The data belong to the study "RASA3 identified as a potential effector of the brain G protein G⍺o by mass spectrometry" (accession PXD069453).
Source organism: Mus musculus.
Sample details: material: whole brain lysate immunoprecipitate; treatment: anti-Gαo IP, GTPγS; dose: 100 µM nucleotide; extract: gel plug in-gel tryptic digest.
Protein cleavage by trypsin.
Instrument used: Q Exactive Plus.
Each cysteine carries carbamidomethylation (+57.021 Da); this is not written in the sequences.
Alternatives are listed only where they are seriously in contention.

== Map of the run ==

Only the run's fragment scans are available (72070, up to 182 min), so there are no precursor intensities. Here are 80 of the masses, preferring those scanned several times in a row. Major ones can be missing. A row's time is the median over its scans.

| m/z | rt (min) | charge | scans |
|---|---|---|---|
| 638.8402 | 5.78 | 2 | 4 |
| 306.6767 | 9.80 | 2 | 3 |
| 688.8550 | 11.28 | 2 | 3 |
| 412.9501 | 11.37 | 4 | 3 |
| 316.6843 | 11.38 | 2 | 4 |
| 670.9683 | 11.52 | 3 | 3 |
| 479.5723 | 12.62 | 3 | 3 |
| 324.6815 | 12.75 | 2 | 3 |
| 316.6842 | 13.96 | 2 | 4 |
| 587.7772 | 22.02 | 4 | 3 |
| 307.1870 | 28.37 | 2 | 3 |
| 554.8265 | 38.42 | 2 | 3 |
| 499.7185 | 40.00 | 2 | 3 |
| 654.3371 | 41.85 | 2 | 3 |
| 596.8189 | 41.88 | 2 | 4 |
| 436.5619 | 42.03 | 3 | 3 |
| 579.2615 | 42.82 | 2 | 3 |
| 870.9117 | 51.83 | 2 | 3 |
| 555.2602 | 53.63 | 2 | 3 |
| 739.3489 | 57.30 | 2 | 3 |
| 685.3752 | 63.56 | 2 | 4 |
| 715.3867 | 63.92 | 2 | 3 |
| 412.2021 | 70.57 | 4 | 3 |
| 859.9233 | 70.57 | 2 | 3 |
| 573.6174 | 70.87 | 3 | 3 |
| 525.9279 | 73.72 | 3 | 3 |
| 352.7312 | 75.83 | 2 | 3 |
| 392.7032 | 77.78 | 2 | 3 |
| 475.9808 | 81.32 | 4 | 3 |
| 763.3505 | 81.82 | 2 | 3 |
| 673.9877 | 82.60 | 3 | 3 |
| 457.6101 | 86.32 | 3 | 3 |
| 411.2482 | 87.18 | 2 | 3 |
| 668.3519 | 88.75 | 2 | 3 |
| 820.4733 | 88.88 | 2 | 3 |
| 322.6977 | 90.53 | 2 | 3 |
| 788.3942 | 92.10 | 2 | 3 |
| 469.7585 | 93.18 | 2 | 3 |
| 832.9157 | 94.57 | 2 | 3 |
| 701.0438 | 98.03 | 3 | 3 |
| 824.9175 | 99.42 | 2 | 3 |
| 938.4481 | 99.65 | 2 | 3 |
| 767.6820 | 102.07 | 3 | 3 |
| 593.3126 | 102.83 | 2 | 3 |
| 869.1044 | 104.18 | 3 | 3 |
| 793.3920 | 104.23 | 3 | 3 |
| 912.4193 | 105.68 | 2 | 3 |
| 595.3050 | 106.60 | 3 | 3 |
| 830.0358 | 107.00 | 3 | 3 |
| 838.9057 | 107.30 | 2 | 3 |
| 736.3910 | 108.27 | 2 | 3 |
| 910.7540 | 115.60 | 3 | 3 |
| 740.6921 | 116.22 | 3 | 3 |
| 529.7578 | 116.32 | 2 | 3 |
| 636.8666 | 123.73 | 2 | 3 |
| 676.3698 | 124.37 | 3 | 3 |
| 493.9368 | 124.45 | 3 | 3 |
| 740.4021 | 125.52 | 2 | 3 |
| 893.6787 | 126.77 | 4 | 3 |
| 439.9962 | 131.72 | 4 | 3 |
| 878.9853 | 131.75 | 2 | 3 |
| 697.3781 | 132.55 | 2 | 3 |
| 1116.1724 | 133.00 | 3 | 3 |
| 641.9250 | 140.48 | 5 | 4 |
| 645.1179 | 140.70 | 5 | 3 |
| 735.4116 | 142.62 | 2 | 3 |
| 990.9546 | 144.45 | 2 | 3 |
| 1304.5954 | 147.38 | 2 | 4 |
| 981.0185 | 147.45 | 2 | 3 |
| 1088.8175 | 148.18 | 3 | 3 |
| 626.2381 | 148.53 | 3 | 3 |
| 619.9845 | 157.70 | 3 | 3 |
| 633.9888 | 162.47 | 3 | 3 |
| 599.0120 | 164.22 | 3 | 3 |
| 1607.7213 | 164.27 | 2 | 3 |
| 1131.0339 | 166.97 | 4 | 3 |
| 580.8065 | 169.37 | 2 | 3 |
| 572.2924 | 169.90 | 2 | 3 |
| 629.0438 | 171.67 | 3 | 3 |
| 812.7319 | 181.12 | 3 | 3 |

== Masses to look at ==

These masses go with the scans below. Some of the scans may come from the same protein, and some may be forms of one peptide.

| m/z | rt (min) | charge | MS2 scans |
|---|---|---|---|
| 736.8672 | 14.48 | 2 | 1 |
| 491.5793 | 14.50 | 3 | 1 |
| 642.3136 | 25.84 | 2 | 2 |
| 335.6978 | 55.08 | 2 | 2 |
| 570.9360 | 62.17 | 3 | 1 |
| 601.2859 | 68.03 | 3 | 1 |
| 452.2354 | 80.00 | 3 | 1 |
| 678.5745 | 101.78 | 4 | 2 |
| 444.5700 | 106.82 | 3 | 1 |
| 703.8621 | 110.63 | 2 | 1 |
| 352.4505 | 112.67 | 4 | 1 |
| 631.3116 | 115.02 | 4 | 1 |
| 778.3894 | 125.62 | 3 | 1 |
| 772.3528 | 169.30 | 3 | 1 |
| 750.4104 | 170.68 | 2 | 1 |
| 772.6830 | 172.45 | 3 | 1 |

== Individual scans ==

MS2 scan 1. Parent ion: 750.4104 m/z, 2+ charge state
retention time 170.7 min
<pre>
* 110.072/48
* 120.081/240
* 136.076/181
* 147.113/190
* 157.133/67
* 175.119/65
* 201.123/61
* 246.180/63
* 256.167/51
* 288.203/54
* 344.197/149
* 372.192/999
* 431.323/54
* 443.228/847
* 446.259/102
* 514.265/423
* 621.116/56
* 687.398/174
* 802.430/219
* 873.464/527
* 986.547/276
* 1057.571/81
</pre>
Proposed sequence: [Gln->pyro-Glu]-QFLAALADLQEAVK (prob. 99%)
Ions assigned: 120.081 [imm(F)]; 147.113 [y1]; 246.180 [y2]; 256.167 [internal LAA]; 344.197 [a3]; 372.192 [b3]; 443.228 [b4]; 446.259 [y4]; 514.265 [b5]; 687.398 [y6]; 802.430 [y7]; 873.464 [y8]; 986.547 [y9]; 1057.571 [y10]

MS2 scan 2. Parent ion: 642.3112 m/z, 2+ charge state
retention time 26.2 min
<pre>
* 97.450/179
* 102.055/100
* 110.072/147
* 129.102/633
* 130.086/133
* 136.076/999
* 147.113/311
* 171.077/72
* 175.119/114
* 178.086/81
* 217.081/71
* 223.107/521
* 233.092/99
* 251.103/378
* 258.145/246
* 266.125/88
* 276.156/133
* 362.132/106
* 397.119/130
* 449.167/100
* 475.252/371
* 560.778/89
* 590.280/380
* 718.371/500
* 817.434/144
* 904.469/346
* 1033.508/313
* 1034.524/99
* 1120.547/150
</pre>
Proposed sequence: YSESVKDAQEK (prob. 99%)
Ions assigned: 102.055 [imm(E)]; 129.102 [y1-18]; 130.086 [y1-17]; 136.076 [imm(Y)]; 147.113 [y1]; 217.081 [internal SE]; 223.107 [a2]; 233.092 [b2-18]; 251.103 [b2]; 258.145 [y2-18]; 276.156 [y2]; 362.132 [b3-18]; 449.167 [b4-18]; 475.252 [y4]; 560.778 [y10(2+)]; 590.280 [y5]; 718.371 [y6]; 817.434 [y7]; 904.469 [y8]; 1033.508 [y9]; 1120.547 [y10]

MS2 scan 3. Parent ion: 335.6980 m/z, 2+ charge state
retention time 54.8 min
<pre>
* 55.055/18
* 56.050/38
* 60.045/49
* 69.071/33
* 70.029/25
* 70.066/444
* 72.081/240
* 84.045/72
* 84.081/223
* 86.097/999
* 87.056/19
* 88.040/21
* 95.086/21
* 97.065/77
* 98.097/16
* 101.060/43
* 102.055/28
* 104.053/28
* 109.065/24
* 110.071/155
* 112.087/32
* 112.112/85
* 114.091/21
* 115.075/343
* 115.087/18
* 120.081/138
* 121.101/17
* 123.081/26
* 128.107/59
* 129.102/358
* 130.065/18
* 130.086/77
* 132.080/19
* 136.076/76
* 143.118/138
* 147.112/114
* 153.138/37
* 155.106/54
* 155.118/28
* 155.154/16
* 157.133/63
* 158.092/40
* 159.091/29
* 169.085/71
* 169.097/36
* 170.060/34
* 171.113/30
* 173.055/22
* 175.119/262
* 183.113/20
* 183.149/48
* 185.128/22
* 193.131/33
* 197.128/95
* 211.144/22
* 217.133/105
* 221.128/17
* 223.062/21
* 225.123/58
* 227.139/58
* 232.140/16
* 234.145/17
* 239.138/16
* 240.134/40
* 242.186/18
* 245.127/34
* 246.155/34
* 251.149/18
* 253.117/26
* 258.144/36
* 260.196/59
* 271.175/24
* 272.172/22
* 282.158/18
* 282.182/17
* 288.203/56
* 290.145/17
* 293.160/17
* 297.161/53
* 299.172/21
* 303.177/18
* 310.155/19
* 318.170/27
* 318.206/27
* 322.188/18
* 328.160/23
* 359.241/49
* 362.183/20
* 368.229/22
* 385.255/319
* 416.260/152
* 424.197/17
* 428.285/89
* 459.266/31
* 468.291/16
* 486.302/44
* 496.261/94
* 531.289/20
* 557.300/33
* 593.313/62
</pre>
Proposed sequence: unassigned

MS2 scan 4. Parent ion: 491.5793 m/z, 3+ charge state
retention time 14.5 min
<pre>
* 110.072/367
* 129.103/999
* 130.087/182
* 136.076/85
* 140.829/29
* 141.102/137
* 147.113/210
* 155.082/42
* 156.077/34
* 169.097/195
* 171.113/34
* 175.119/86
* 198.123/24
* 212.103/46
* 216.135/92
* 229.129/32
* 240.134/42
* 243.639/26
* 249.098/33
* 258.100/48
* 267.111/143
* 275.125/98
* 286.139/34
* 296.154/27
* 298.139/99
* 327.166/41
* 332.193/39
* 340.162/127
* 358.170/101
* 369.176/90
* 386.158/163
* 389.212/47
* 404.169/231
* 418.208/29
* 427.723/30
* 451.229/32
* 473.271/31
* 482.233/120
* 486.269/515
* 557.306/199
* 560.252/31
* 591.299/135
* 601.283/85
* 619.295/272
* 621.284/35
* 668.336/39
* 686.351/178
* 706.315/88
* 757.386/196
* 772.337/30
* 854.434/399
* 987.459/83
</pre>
Proposed sequence: SKEHHPAEAPGGQK (prob. 99%)
Ions assigned: 110.072 [imm(H)]; 129.103 [y1-18]; 130.087 [y1-17]; 141.102 [internal PA-28]; 147.113 [y1]; 155.082 [internal PG]; 169.097 [internal PA]; 198.123 [b2-18]; 212.103 [internal PGG]; 216.135 [b2]; 243.639 [y5(2+)]; 249.098 [internal EH-18]; 267.111 [internal EH]; 275.125 [internal HH]; 298.139 [internal PAE]; 327.166 [b3-18]; 332.193 [y3]; 340.162 [internal PGGQ]; 369.176 [internal PAEA]; 386.158 [internal EHH-18]; 389.212 [y4]; 404.169 [internal EHH]; 427.723 [y9(2+)]; 482.233 [b4]; 486.269 [y5]; 557.306 [y6]; 591.299 [a5]; 601.283 [b5-18]; 619.295 [b5]; 668.336 [y7-18]; 686.351 [y7]; 757.386 [y8]; 854.434 [y9]; 987.459 [b9]

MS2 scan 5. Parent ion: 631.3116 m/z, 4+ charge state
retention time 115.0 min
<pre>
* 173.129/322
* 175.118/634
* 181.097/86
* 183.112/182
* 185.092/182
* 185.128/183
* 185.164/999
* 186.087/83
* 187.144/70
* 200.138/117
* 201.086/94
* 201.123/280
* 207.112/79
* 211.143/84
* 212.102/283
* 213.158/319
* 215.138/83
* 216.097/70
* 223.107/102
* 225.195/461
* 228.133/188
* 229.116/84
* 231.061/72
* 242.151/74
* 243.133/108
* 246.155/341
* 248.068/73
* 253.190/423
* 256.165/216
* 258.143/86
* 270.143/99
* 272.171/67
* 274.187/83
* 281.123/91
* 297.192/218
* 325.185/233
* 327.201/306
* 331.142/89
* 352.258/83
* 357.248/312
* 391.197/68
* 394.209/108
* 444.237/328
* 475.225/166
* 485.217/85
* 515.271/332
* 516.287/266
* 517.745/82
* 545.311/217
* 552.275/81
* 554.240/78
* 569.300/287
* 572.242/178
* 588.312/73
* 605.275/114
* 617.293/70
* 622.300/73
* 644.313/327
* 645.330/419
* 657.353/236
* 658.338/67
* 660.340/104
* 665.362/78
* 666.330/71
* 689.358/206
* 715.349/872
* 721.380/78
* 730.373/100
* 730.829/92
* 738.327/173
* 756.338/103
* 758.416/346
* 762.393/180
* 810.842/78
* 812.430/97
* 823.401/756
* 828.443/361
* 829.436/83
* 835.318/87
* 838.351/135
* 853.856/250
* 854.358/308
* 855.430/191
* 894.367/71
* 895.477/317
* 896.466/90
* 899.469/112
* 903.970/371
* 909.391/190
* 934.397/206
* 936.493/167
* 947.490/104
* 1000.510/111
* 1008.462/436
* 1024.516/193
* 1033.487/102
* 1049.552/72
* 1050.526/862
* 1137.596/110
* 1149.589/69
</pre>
Proposed sequence: GSPGGLCSPSVEEKLEHLENQVR (prob. 99%)
Ions assigned: 175.118 [y1]; 274.187 [y2]; 281.123 [b4-18]; 516.287 [y4]; 569.300 [y9(2+)]; 645.330 [y5]; 689.358 [y11-17(2+)]; 758.416 [y6]; 762.393 [y12(2+)]; 895.477 [y7]; 903.970 [y15(2+)]; 947.490 [y16(2+)]; 1024.516 [y8]; 1137.596 [y9]

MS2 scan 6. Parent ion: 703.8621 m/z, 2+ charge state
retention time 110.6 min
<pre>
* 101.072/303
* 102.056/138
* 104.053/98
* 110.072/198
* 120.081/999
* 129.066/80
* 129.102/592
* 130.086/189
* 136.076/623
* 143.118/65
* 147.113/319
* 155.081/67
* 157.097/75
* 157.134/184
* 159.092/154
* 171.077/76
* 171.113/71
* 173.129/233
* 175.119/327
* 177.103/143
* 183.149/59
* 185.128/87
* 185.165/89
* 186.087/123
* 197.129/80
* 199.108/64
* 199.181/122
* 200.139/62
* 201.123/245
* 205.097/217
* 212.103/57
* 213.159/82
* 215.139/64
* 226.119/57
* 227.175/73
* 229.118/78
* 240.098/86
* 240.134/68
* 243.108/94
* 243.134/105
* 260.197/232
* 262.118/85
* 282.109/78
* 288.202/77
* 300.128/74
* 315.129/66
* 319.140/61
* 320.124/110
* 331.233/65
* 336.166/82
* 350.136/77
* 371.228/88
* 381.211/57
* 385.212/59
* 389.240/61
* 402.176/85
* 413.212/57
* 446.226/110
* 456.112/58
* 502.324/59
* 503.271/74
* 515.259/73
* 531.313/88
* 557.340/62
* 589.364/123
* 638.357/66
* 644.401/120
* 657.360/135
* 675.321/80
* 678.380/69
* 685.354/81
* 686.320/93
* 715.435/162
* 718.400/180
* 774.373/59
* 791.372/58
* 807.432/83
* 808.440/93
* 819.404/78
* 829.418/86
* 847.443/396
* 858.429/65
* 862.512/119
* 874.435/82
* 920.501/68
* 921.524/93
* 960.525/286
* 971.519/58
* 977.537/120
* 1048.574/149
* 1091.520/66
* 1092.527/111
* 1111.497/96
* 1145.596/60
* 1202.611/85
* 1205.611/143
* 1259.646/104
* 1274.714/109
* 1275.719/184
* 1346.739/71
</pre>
Proposed sequence: FGGGQLEESLELK (prob. 99%)
Ions assigned: 101.072 [imm(Q)]; 102.056 [imm(E)]; 120.081 [imm(F)]; 129.102 [y1-18]; 130.086 [y1-17]; 147.113 [y1]; 177.103 [a2]; 205.097 [b2]; 243.108 [internal GGQ]; 260.197 [y2]; 262.118 [b3]; 300.128 [internal GGGQ]; 319.140 [b4]; 371.228 [y3-18]; 389.240 [y3]; 502.324 [y4]; 718.400 [y6]; 847.443 [y7]; 960.525 [y8]; 1145.596 [y10]; 1259.646 [y12]

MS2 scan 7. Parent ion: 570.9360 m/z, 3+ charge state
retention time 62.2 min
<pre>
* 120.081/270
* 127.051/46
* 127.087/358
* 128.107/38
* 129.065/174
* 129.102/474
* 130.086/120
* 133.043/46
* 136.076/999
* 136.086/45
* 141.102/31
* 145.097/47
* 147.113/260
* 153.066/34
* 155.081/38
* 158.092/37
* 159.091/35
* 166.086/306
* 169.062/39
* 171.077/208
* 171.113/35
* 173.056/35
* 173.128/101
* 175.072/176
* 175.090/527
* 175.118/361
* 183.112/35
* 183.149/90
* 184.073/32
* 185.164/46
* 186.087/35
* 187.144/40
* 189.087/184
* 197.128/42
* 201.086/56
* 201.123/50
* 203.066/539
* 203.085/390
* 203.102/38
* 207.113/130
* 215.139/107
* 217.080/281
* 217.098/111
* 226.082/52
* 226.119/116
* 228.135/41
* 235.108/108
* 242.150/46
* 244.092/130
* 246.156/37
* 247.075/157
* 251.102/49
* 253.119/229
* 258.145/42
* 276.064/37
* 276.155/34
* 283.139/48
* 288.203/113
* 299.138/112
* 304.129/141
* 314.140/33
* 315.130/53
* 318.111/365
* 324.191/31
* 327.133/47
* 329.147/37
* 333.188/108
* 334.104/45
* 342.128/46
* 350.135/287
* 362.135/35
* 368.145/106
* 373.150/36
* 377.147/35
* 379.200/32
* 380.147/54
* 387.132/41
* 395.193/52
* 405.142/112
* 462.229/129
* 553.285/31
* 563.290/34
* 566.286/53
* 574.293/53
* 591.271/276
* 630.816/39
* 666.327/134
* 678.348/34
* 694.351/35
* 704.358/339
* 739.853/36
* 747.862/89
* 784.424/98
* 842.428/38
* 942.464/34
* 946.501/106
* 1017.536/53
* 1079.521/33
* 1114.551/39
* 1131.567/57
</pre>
Proposed sequence: TDYAENANKLEESAR (prob. 99%)
Ions assigned: 136.076 [imm(Y)]; 158.092 [y1-17]; 175.118 [y1]; 189.087 [a2]; 217.080 [b2]; 246.156 [y2]; 315.130 [internal AEN]; 333.188 [y3]; 350.135 [internal DYA]; 362.135 [b3-18]; 380.147 [b3]; 462.229 [y4]; 566.286 [y10(2+)]; 591.271 [y5]; 630.816 [y11(2+)]; 666.327 [y12(2+)]; 704.358 [y6]; 747.862 [y13(2+)]; 946.501 [y8]; 1017.536 [y9]; 1114.551 [y10-17]; 1131.567 [y10]

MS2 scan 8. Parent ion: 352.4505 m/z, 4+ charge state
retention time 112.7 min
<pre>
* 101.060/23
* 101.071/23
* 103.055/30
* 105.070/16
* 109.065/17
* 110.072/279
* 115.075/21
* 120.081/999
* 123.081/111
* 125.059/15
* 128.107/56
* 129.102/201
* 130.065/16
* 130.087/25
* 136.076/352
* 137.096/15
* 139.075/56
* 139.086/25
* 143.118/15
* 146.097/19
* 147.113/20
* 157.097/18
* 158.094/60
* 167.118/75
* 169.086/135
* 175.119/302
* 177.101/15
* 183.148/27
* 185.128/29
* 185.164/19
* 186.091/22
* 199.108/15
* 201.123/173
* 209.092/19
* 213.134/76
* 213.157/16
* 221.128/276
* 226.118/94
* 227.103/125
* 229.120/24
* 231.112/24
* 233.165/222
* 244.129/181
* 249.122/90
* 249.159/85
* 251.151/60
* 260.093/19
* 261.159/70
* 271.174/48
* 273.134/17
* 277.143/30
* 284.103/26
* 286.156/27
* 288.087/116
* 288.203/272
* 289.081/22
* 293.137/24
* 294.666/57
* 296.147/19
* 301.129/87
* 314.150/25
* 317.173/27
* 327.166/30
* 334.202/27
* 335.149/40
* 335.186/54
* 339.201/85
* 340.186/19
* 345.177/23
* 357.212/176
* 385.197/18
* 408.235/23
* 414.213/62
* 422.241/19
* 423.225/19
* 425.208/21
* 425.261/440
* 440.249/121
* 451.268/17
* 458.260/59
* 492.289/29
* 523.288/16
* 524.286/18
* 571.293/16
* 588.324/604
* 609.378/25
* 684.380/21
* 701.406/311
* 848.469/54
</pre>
Proposed sequence: KDLTTFLYHLR (prob. 99%)
Ions assigned: 110.072 [imm(H)]; 120.081 [imm(F)]; 136.076 [imm(Y)]; 158.094 [y1-17]; 175.119 [y1]; 201.123 [internal DL-28]; 213.134 [y3(2+)]; 221.128 [internal TF-28]; 226.118 [b2-18]; 227.103 [b2-17]; 229.120 [internal DL]; 231.112 [internal TF-18]; 233.165 [internal FL-28]; 244.129 [b2]; 249.122 [internal TF]; 251.151 [internal HL]; 261.159 [internal FL]; 271.174 [y2-17]; 273.134 [internal YH-28]; 286.156 [y4-17(2+)]; 288.203 [y2]; 294.666 [y4(2+)]; 301.129 [internal YH]; 339.201 [b3-18]; 340.186 [b3-17]; 345.177 [b6-17(2+)]; 357.212 [b3]; 408.235 [y3-17]; 414.213 [internal LYH]; 425.261 [y3]; 440.249 [b4-18]; 458.260 [b4]; 571.293 [y4-17]; 588.324 [y4]; 684.380 [y5-17]; 701.406 [y5]; 848.469 [y6]

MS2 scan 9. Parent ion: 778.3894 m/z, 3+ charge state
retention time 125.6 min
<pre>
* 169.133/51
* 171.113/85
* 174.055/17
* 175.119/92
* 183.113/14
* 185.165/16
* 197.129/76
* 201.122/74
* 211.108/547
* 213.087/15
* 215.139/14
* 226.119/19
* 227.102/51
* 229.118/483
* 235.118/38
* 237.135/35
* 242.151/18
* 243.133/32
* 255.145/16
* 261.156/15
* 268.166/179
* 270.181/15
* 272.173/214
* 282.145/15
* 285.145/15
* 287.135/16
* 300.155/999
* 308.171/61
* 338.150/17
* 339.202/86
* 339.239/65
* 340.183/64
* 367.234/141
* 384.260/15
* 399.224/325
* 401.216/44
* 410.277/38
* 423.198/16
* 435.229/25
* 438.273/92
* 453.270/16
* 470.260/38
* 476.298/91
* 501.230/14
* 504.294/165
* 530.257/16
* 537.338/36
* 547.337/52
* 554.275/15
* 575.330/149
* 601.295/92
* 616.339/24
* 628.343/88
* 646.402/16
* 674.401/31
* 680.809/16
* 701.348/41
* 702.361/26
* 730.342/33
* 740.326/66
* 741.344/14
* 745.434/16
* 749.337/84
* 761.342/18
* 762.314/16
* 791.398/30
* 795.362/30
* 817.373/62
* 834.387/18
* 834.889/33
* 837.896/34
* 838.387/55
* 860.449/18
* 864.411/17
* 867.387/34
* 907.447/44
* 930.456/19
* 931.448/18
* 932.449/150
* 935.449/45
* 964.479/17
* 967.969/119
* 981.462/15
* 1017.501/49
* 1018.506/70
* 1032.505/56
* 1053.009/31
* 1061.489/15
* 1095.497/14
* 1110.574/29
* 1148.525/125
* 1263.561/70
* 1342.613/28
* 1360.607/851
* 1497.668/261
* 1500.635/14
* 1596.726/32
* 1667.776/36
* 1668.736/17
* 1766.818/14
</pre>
Proposed sequence: [Acetyl]-SVAVAPVAVHPDSMLSEAEEPR (prob. 99%)
Ions assigned: 169.133 [internal PV-28]; 171.113 [internal VA]; 175.119 [y1]; 197.129 [internal PV]; 201.122 [a2]; 211.108 [b2-18]; 213.087 [internal PD]; 227.102 [internal EP]; 229.118 [b2]; 235.118 [internal HP]; 237.135 [internal VH]; 242.151 [internal AVA]; 255.145 [y2-17]; 268.166 [internal VAP]; 270.181 [internal VAV]; 272.173 [y2]; 282.145 [b3-18]; 300.155 [b3]; 308.171 [internal AVH]; 339.202 [internal AVAP]; 367.234 [internal VAPV]; 399.224 [b4]; 401.216 [y3]; 470.260 [b5]; 504.294 [internal PVAVH]; 530.257 [y4]; 601.295 [y5]; 680.809 [y12(2+)]; 702.361 [b14(2+)]; 730.342 [y6]; 740.326 [y13-18(2+)]; 749.337 [y13(2+)]; 817.373 [y7]; 834.387 [y15(2+)]; 834.889 [y15(2+) M+1]; 930.456 [y8]; 932.449 [y17(2+)]; 967.969 [y18(2+)]; 1017.501 [y19(2+)]; 1053.009 [y20(2+)]; 1061.489 [y9]; 1148.525 [y10]; 1263.561 [y11]; 1360.607 [y12]; 1497.668 [y13]; 1596.726 [y14]; 1667.776 [y15]

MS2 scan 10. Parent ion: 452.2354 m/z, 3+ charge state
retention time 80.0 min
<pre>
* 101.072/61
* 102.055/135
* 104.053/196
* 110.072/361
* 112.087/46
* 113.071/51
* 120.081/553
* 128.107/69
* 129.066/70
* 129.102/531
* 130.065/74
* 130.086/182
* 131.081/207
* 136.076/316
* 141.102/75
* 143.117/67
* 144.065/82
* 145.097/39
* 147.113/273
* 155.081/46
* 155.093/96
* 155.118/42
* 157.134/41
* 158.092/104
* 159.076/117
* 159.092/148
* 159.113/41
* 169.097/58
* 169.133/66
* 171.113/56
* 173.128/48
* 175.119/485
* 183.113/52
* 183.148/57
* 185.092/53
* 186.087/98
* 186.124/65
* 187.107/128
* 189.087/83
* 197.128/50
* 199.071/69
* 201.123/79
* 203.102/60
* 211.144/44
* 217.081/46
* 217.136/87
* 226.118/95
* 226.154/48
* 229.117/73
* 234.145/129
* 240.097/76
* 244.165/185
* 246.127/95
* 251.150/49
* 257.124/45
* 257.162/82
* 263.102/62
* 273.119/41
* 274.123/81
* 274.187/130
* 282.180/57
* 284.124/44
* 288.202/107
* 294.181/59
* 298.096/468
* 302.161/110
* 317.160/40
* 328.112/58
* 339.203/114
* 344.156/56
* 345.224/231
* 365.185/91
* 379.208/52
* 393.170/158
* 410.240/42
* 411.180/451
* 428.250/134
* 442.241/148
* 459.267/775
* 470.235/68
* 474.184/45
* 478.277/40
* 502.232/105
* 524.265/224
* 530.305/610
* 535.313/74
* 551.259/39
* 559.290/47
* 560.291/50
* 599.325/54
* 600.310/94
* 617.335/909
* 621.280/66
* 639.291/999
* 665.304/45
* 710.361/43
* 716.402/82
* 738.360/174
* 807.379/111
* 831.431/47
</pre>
Proposed sequence: HCILDVSANAVR (prob. 99%)
Ions assigned: 110.072 [imm(H)]; 112.087 [imm(R-17)]; 131.081 [internal SA-28]; 143.117 [internal AV-28]; 158.092 [y1-17]; 159.076 [internal SA]; 159.113 [internal VS-28]; 169.097 [internal VS-18]; 171.113 [internal AV]; 175.119 [y1]; 186.087 [internal AN]; 187.107 [internal VS]; 201.123 [internal LD-28]; 229.117 [internal LD]; 246.127 [internal CI-28]; 257.124 [internal ANA]; 257.162 [y2-17]; 273.119 [internal SAN]; 274.123 [internal CI]; 274.187 [y2]; 298.096 [b2]; 344.156 [internal SANA]; 345.224 [y3]; 393.170 [b3-18]; 411.180 [b3]; 442.241 [y4-17]; 459.267 [y4]; 502.232 [internal CILD]; 524.265 [b4]; 530.305 [y5]; 599.325 [y6-18]; 600.310 [y6-17]; 617.335 [y6]; 621.280 [b5-18]; 639.291 [b5]; 710.361 [a6]; 716.402 [y7]; 738.360 [b6]; 807.379 [b7-18]; 831.431 [y8]

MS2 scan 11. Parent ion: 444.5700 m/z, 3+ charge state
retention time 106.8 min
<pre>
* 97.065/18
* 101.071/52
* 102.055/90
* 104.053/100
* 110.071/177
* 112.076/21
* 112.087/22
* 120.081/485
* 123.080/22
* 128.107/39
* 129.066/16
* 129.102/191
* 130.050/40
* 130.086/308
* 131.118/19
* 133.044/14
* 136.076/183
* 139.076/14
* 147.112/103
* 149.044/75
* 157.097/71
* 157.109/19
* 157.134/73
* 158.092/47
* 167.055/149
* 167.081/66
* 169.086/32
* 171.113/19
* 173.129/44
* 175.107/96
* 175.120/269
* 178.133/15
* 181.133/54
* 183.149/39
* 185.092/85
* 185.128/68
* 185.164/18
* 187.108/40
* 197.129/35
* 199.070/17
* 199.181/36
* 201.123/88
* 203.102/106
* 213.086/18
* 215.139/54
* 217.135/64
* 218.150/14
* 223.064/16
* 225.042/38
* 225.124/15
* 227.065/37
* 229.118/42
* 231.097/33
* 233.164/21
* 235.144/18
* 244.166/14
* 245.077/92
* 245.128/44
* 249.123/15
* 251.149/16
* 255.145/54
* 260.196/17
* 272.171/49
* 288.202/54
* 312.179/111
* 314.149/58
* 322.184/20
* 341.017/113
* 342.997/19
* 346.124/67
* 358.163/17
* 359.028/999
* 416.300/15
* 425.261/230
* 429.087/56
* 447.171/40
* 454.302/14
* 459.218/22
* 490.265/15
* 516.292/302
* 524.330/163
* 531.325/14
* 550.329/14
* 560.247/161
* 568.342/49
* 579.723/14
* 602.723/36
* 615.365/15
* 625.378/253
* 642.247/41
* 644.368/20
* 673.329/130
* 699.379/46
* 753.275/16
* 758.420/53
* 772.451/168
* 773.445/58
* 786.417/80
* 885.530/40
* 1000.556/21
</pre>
Proposed sequence: TTEDLFTVIHR (prob. 99%)
Ions assigned: 102.055 [imm(E)]; 110.071 [imm(H)]; 112.087 [imm(R-17)]; 120.081 [imm(F)]; 157.109 [y1-18]; 158.092 [y1-17]; 175.107 [a2]; 175.120 [y1]; 185.092 [b2-18]; 203.102 [b2]; 312.179 [y2]; 346.124 [internal TED]; 358.163 [internal EDL]; 425.261 [y3]; 447.171 [b4]; 524.330 [y4]; 625.378 [y5]; 772.451 [y6]; 885.530 [y7]; 1000.556 [y8]

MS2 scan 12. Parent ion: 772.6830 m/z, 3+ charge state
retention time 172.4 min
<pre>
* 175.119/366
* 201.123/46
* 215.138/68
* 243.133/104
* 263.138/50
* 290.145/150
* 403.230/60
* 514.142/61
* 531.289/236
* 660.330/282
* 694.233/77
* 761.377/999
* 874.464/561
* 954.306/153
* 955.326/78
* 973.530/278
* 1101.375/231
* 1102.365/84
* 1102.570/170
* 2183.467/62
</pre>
Proposed sequence: N[Deamidated]GDENYMEFLEVLTEQLDR (prob. 90%); alternatively NGDEN[Deamidated]YMEFLEVLTEQLDR (prob. 5%)
The peaks do not settle the modification site.
Ions assigned (best match): 175.119 [y1]; 215.138 [internal LT]; 243.133 [internal LE]; 290.145 [y2]; 403.230 [y3]; 514.142 [b5-17]; 531.289 [y4]; 660.330 [y5]; 694.233 [b6]; 761.377 [y6]; 874.464 [y7]; 954.306 [b8]; 973.530 [y8]; 1101.375 [b9]; 1102.570 [y9]

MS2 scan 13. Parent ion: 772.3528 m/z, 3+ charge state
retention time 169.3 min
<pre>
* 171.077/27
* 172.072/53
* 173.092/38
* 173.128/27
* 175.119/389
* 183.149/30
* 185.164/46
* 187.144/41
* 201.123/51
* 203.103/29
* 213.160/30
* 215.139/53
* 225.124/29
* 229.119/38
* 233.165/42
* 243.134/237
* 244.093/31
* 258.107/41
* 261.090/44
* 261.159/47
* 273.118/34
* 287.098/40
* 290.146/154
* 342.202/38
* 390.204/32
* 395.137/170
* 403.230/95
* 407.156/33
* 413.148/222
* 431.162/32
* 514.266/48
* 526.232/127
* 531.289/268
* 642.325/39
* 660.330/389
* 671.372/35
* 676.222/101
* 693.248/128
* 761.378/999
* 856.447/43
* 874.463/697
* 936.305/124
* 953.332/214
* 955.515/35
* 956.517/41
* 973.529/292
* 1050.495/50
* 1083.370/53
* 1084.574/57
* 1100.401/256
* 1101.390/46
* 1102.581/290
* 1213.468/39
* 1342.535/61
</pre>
Compared with scan 12, this peptide measures about 0.99 Da lighter. Shared peaks include scan 12's y2, y3, y4, y5, y6, y7, y8 and y9. Moved by the same mass: that scan's b6 to 693.248, b8 to 953.332, b9 to 1100.401.
Proposed sequence: NGDENYMEFLEVLTEQLDR (prob. 99%)
Ions assigned: 172.072 [b2]; 175.119 [y1]; 185.164 [internal VL-28]; 187.144 [internal LT-28]; 201.123 [internal EV-28]; 213.160 [internal VL]; 215.139 [internal LT]; 225.124 [internal LE-18]; 229.119 [internal EV]; 233.165 [internal FL-28]; 243.134 [internal LE]; 244.093 [internal EN]; 258.107 [internal EQ]; 261.090 [internal ME]; 261.159 [internal FL]; 273.118 [y2-17]; 287.098 [b3]; 290.146 [y2]; 342.202 [internal LEV]; 390.204 [internal EFL]; 403.230 [y3]; 407.156 [internal ENY]; 514.266 [y4-17]; 531.289 [y4]; 642.325 [y5-18]; 660.330 [y5]; 676.222 [b6-17]; 693.248 [b6]; 761.378 [y6]; 856.447 [y7-18]; 874.463 [y7]; 936.305 [b8-17]; 953.332 [b8]; 955.515 [y8-18]; 956.517 [y8-18 M+1]; 973.529 [y8]; 1083.370 [b9-17]; 1084.574 [y9-18]; 1100.401 [b9]; 1102.581 [y9]; 1342.535 [b11]

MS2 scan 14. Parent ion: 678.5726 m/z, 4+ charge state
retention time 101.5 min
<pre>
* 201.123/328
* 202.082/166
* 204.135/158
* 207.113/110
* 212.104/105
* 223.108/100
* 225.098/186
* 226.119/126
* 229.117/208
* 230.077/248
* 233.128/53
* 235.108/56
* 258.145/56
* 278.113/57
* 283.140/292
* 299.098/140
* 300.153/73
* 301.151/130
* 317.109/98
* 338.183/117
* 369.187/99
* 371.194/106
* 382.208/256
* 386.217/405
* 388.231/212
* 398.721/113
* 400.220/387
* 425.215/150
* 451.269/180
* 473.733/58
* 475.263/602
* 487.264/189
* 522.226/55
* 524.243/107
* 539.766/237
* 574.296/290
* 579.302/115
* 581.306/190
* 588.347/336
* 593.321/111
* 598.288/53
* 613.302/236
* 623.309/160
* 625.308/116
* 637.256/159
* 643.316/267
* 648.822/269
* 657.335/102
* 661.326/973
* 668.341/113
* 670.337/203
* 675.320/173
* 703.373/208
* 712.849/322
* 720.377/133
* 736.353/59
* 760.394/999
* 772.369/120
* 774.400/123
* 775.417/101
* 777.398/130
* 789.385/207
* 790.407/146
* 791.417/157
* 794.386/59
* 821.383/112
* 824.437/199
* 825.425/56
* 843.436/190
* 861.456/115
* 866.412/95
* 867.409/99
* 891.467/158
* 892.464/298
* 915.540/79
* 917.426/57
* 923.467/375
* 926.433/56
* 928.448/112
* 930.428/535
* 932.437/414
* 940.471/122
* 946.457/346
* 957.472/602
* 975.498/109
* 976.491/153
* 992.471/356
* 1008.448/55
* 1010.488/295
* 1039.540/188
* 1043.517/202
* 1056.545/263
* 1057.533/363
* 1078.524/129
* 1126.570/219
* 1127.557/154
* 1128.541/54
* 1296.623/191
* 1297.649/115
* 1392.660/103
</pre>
Proposed sequence: TSVHGVSFDISFDKEDSAQSSTPNR (prob. 90%)
Ions assigned: 369.187 [y3-17]; 386.217 [y3]; 425.215 [b4]; 487.264 [y4]; 574.296 [y5]; 581.306 [b6]; 643.316 [y6-18]; 661.326 [y6]; 668.341 [b7]; 772.369 [y7-17]; 789.385 [y7]; 917.426 [b17-18(2+)]; 926.433 [b17(2+)]; 930.428 [b9]; 1043.517 [b10]; 1296.623 [y24-18(2+)]; 1392.660 [b13]

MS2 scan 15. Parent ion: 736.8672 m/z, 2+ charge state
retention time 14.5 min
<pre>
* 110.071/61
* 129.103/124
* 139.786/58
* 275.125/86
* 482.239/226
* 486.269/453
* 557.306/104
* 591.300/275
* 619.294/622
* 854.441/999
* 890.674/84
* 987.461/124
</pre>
The same neutral mass as scan 4, at another charge and at about the same time. Recurring here: that scan's b4, b5, b9, y5, y6 and y9.
Proposed sequence: SKEHHPAEAPGGQK (prob. 90%)
Ions assigned: 110.071 [imm(H)]; 129.103 [y1-18]; 275.125 [internal HH]; 482.239 [b4]; 486.269 [y5]; 557.306 [y6]; 591.300 [a5]; 619.294 [b5]; 854.441 [y9]; 987.461 [b9]

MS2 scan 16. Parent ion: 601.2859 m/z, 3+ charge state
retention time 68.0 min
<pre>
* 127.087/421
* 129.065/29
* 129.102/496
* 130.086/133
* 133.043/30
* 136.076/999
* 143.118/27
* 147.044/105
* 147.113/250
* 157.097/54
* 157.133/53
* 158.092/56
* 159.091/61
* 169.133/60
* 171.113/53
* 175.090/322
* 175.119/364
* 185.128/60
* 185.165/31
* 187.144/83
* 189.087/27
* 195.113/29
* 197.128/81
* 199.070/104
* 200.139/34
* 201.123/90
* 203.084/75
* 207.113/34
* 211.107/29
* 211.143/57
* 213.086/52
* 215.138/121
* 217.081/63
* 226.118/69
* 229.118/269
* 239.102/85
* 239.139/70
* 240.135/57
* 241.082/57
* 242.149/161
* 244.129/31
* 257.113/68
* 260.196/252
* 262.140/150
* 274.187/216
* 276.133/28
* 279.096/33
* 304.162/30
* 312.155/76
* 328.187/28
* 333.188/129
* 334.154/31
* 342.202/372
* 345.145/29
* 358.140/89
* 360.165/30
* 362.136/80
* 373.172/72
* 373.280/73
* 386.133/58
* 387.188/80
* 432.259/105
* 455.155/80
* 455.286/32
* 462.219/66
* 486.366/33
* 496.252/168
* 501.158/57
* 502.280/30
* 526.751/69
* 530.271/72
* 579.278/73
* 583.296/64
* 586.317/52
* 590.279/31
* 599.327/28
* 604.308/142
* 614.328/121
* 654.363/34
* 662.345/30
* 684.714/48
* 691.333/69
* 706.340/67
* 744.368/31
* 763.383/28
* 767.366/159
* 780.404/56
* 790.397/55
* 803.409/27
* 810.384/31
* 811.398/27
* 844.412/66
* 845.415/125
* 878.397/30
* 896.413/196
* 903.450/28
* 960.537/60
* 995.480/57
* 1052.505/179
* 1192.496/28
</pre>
Proposed sequence: none found

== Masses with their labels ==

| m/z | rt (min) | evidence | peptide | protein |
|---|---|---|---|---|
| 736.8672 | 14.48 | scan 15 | SKEHHPAEAPGGQK | Camsap2 |
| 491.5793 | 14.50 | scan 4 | SKEHHPAEAPGGQK | Camsap2 |
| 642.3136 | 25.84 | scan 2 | YSESVKDAQEK | Tpm2 |
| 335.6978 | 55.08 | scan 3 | unassigned | - |
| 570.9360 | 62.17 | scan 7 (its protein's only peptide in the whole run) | TDYAENANKLEESAR | Tmeff2 (rests on one peptide) |
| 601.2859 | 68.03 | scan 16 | unassigned | - |
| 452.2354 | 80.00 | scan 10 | HCILDVSANAVR | Dlg4 |
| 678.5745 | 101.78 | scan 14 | TSVHGVSFDISFDKEDSAQSSTPNR | Camsap2 |
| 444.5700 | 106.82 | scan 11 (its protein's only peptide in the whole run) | TTEDLFTVIHR | Nhsl2 (rests on one peptide) |
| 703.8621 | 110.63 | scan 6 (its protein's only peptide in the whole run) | FGGGQLEESLELK | Mars1 (rests on one peptide) |
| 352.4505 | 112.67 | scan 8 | KDLTTFLYHLR | Slc12a5 |
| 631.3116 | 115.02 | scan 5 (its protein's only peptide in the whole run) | GSPGGLCSPSVEEKLEHLENQVR | Bri3bp (rests on one peptide) |
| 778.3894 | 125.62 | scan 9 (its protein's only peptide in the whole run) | [Acetyl]-SVAVAPVAVHPDSMLSEAEEPR | Tnfaip8 (rests on one peptide) |
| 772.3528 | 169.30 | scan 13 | NGDENYMEFLEVLTEQLDR | Slc12a5 |
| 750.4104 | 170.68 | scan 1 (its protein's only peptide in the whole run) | [Gln->pyro-Glu]-QFLAALADLQEAVK | Tanc1 (rests on one peptide) |
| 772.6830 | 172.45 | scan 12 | N[Deamidated]GDENYMEFLEVLTEQLDR (site uncertain) | Slc12a5 |

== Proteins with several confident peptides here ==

- Scans 4, 14 and 15: 2 peptides of Calmodulin-regulated spectrin-associated protein 2 (Camsap2, Q8C1B1). These scans cover residues 202-215 and 408-432 of its 1461 residues.
- Scans 8, 12 and 13: 2 peptides of Solute carrier family 12 member 5 (Slc12a5, Q91V14). These scans cover residues 896-906 and 1104-1122 of its 1138 residues.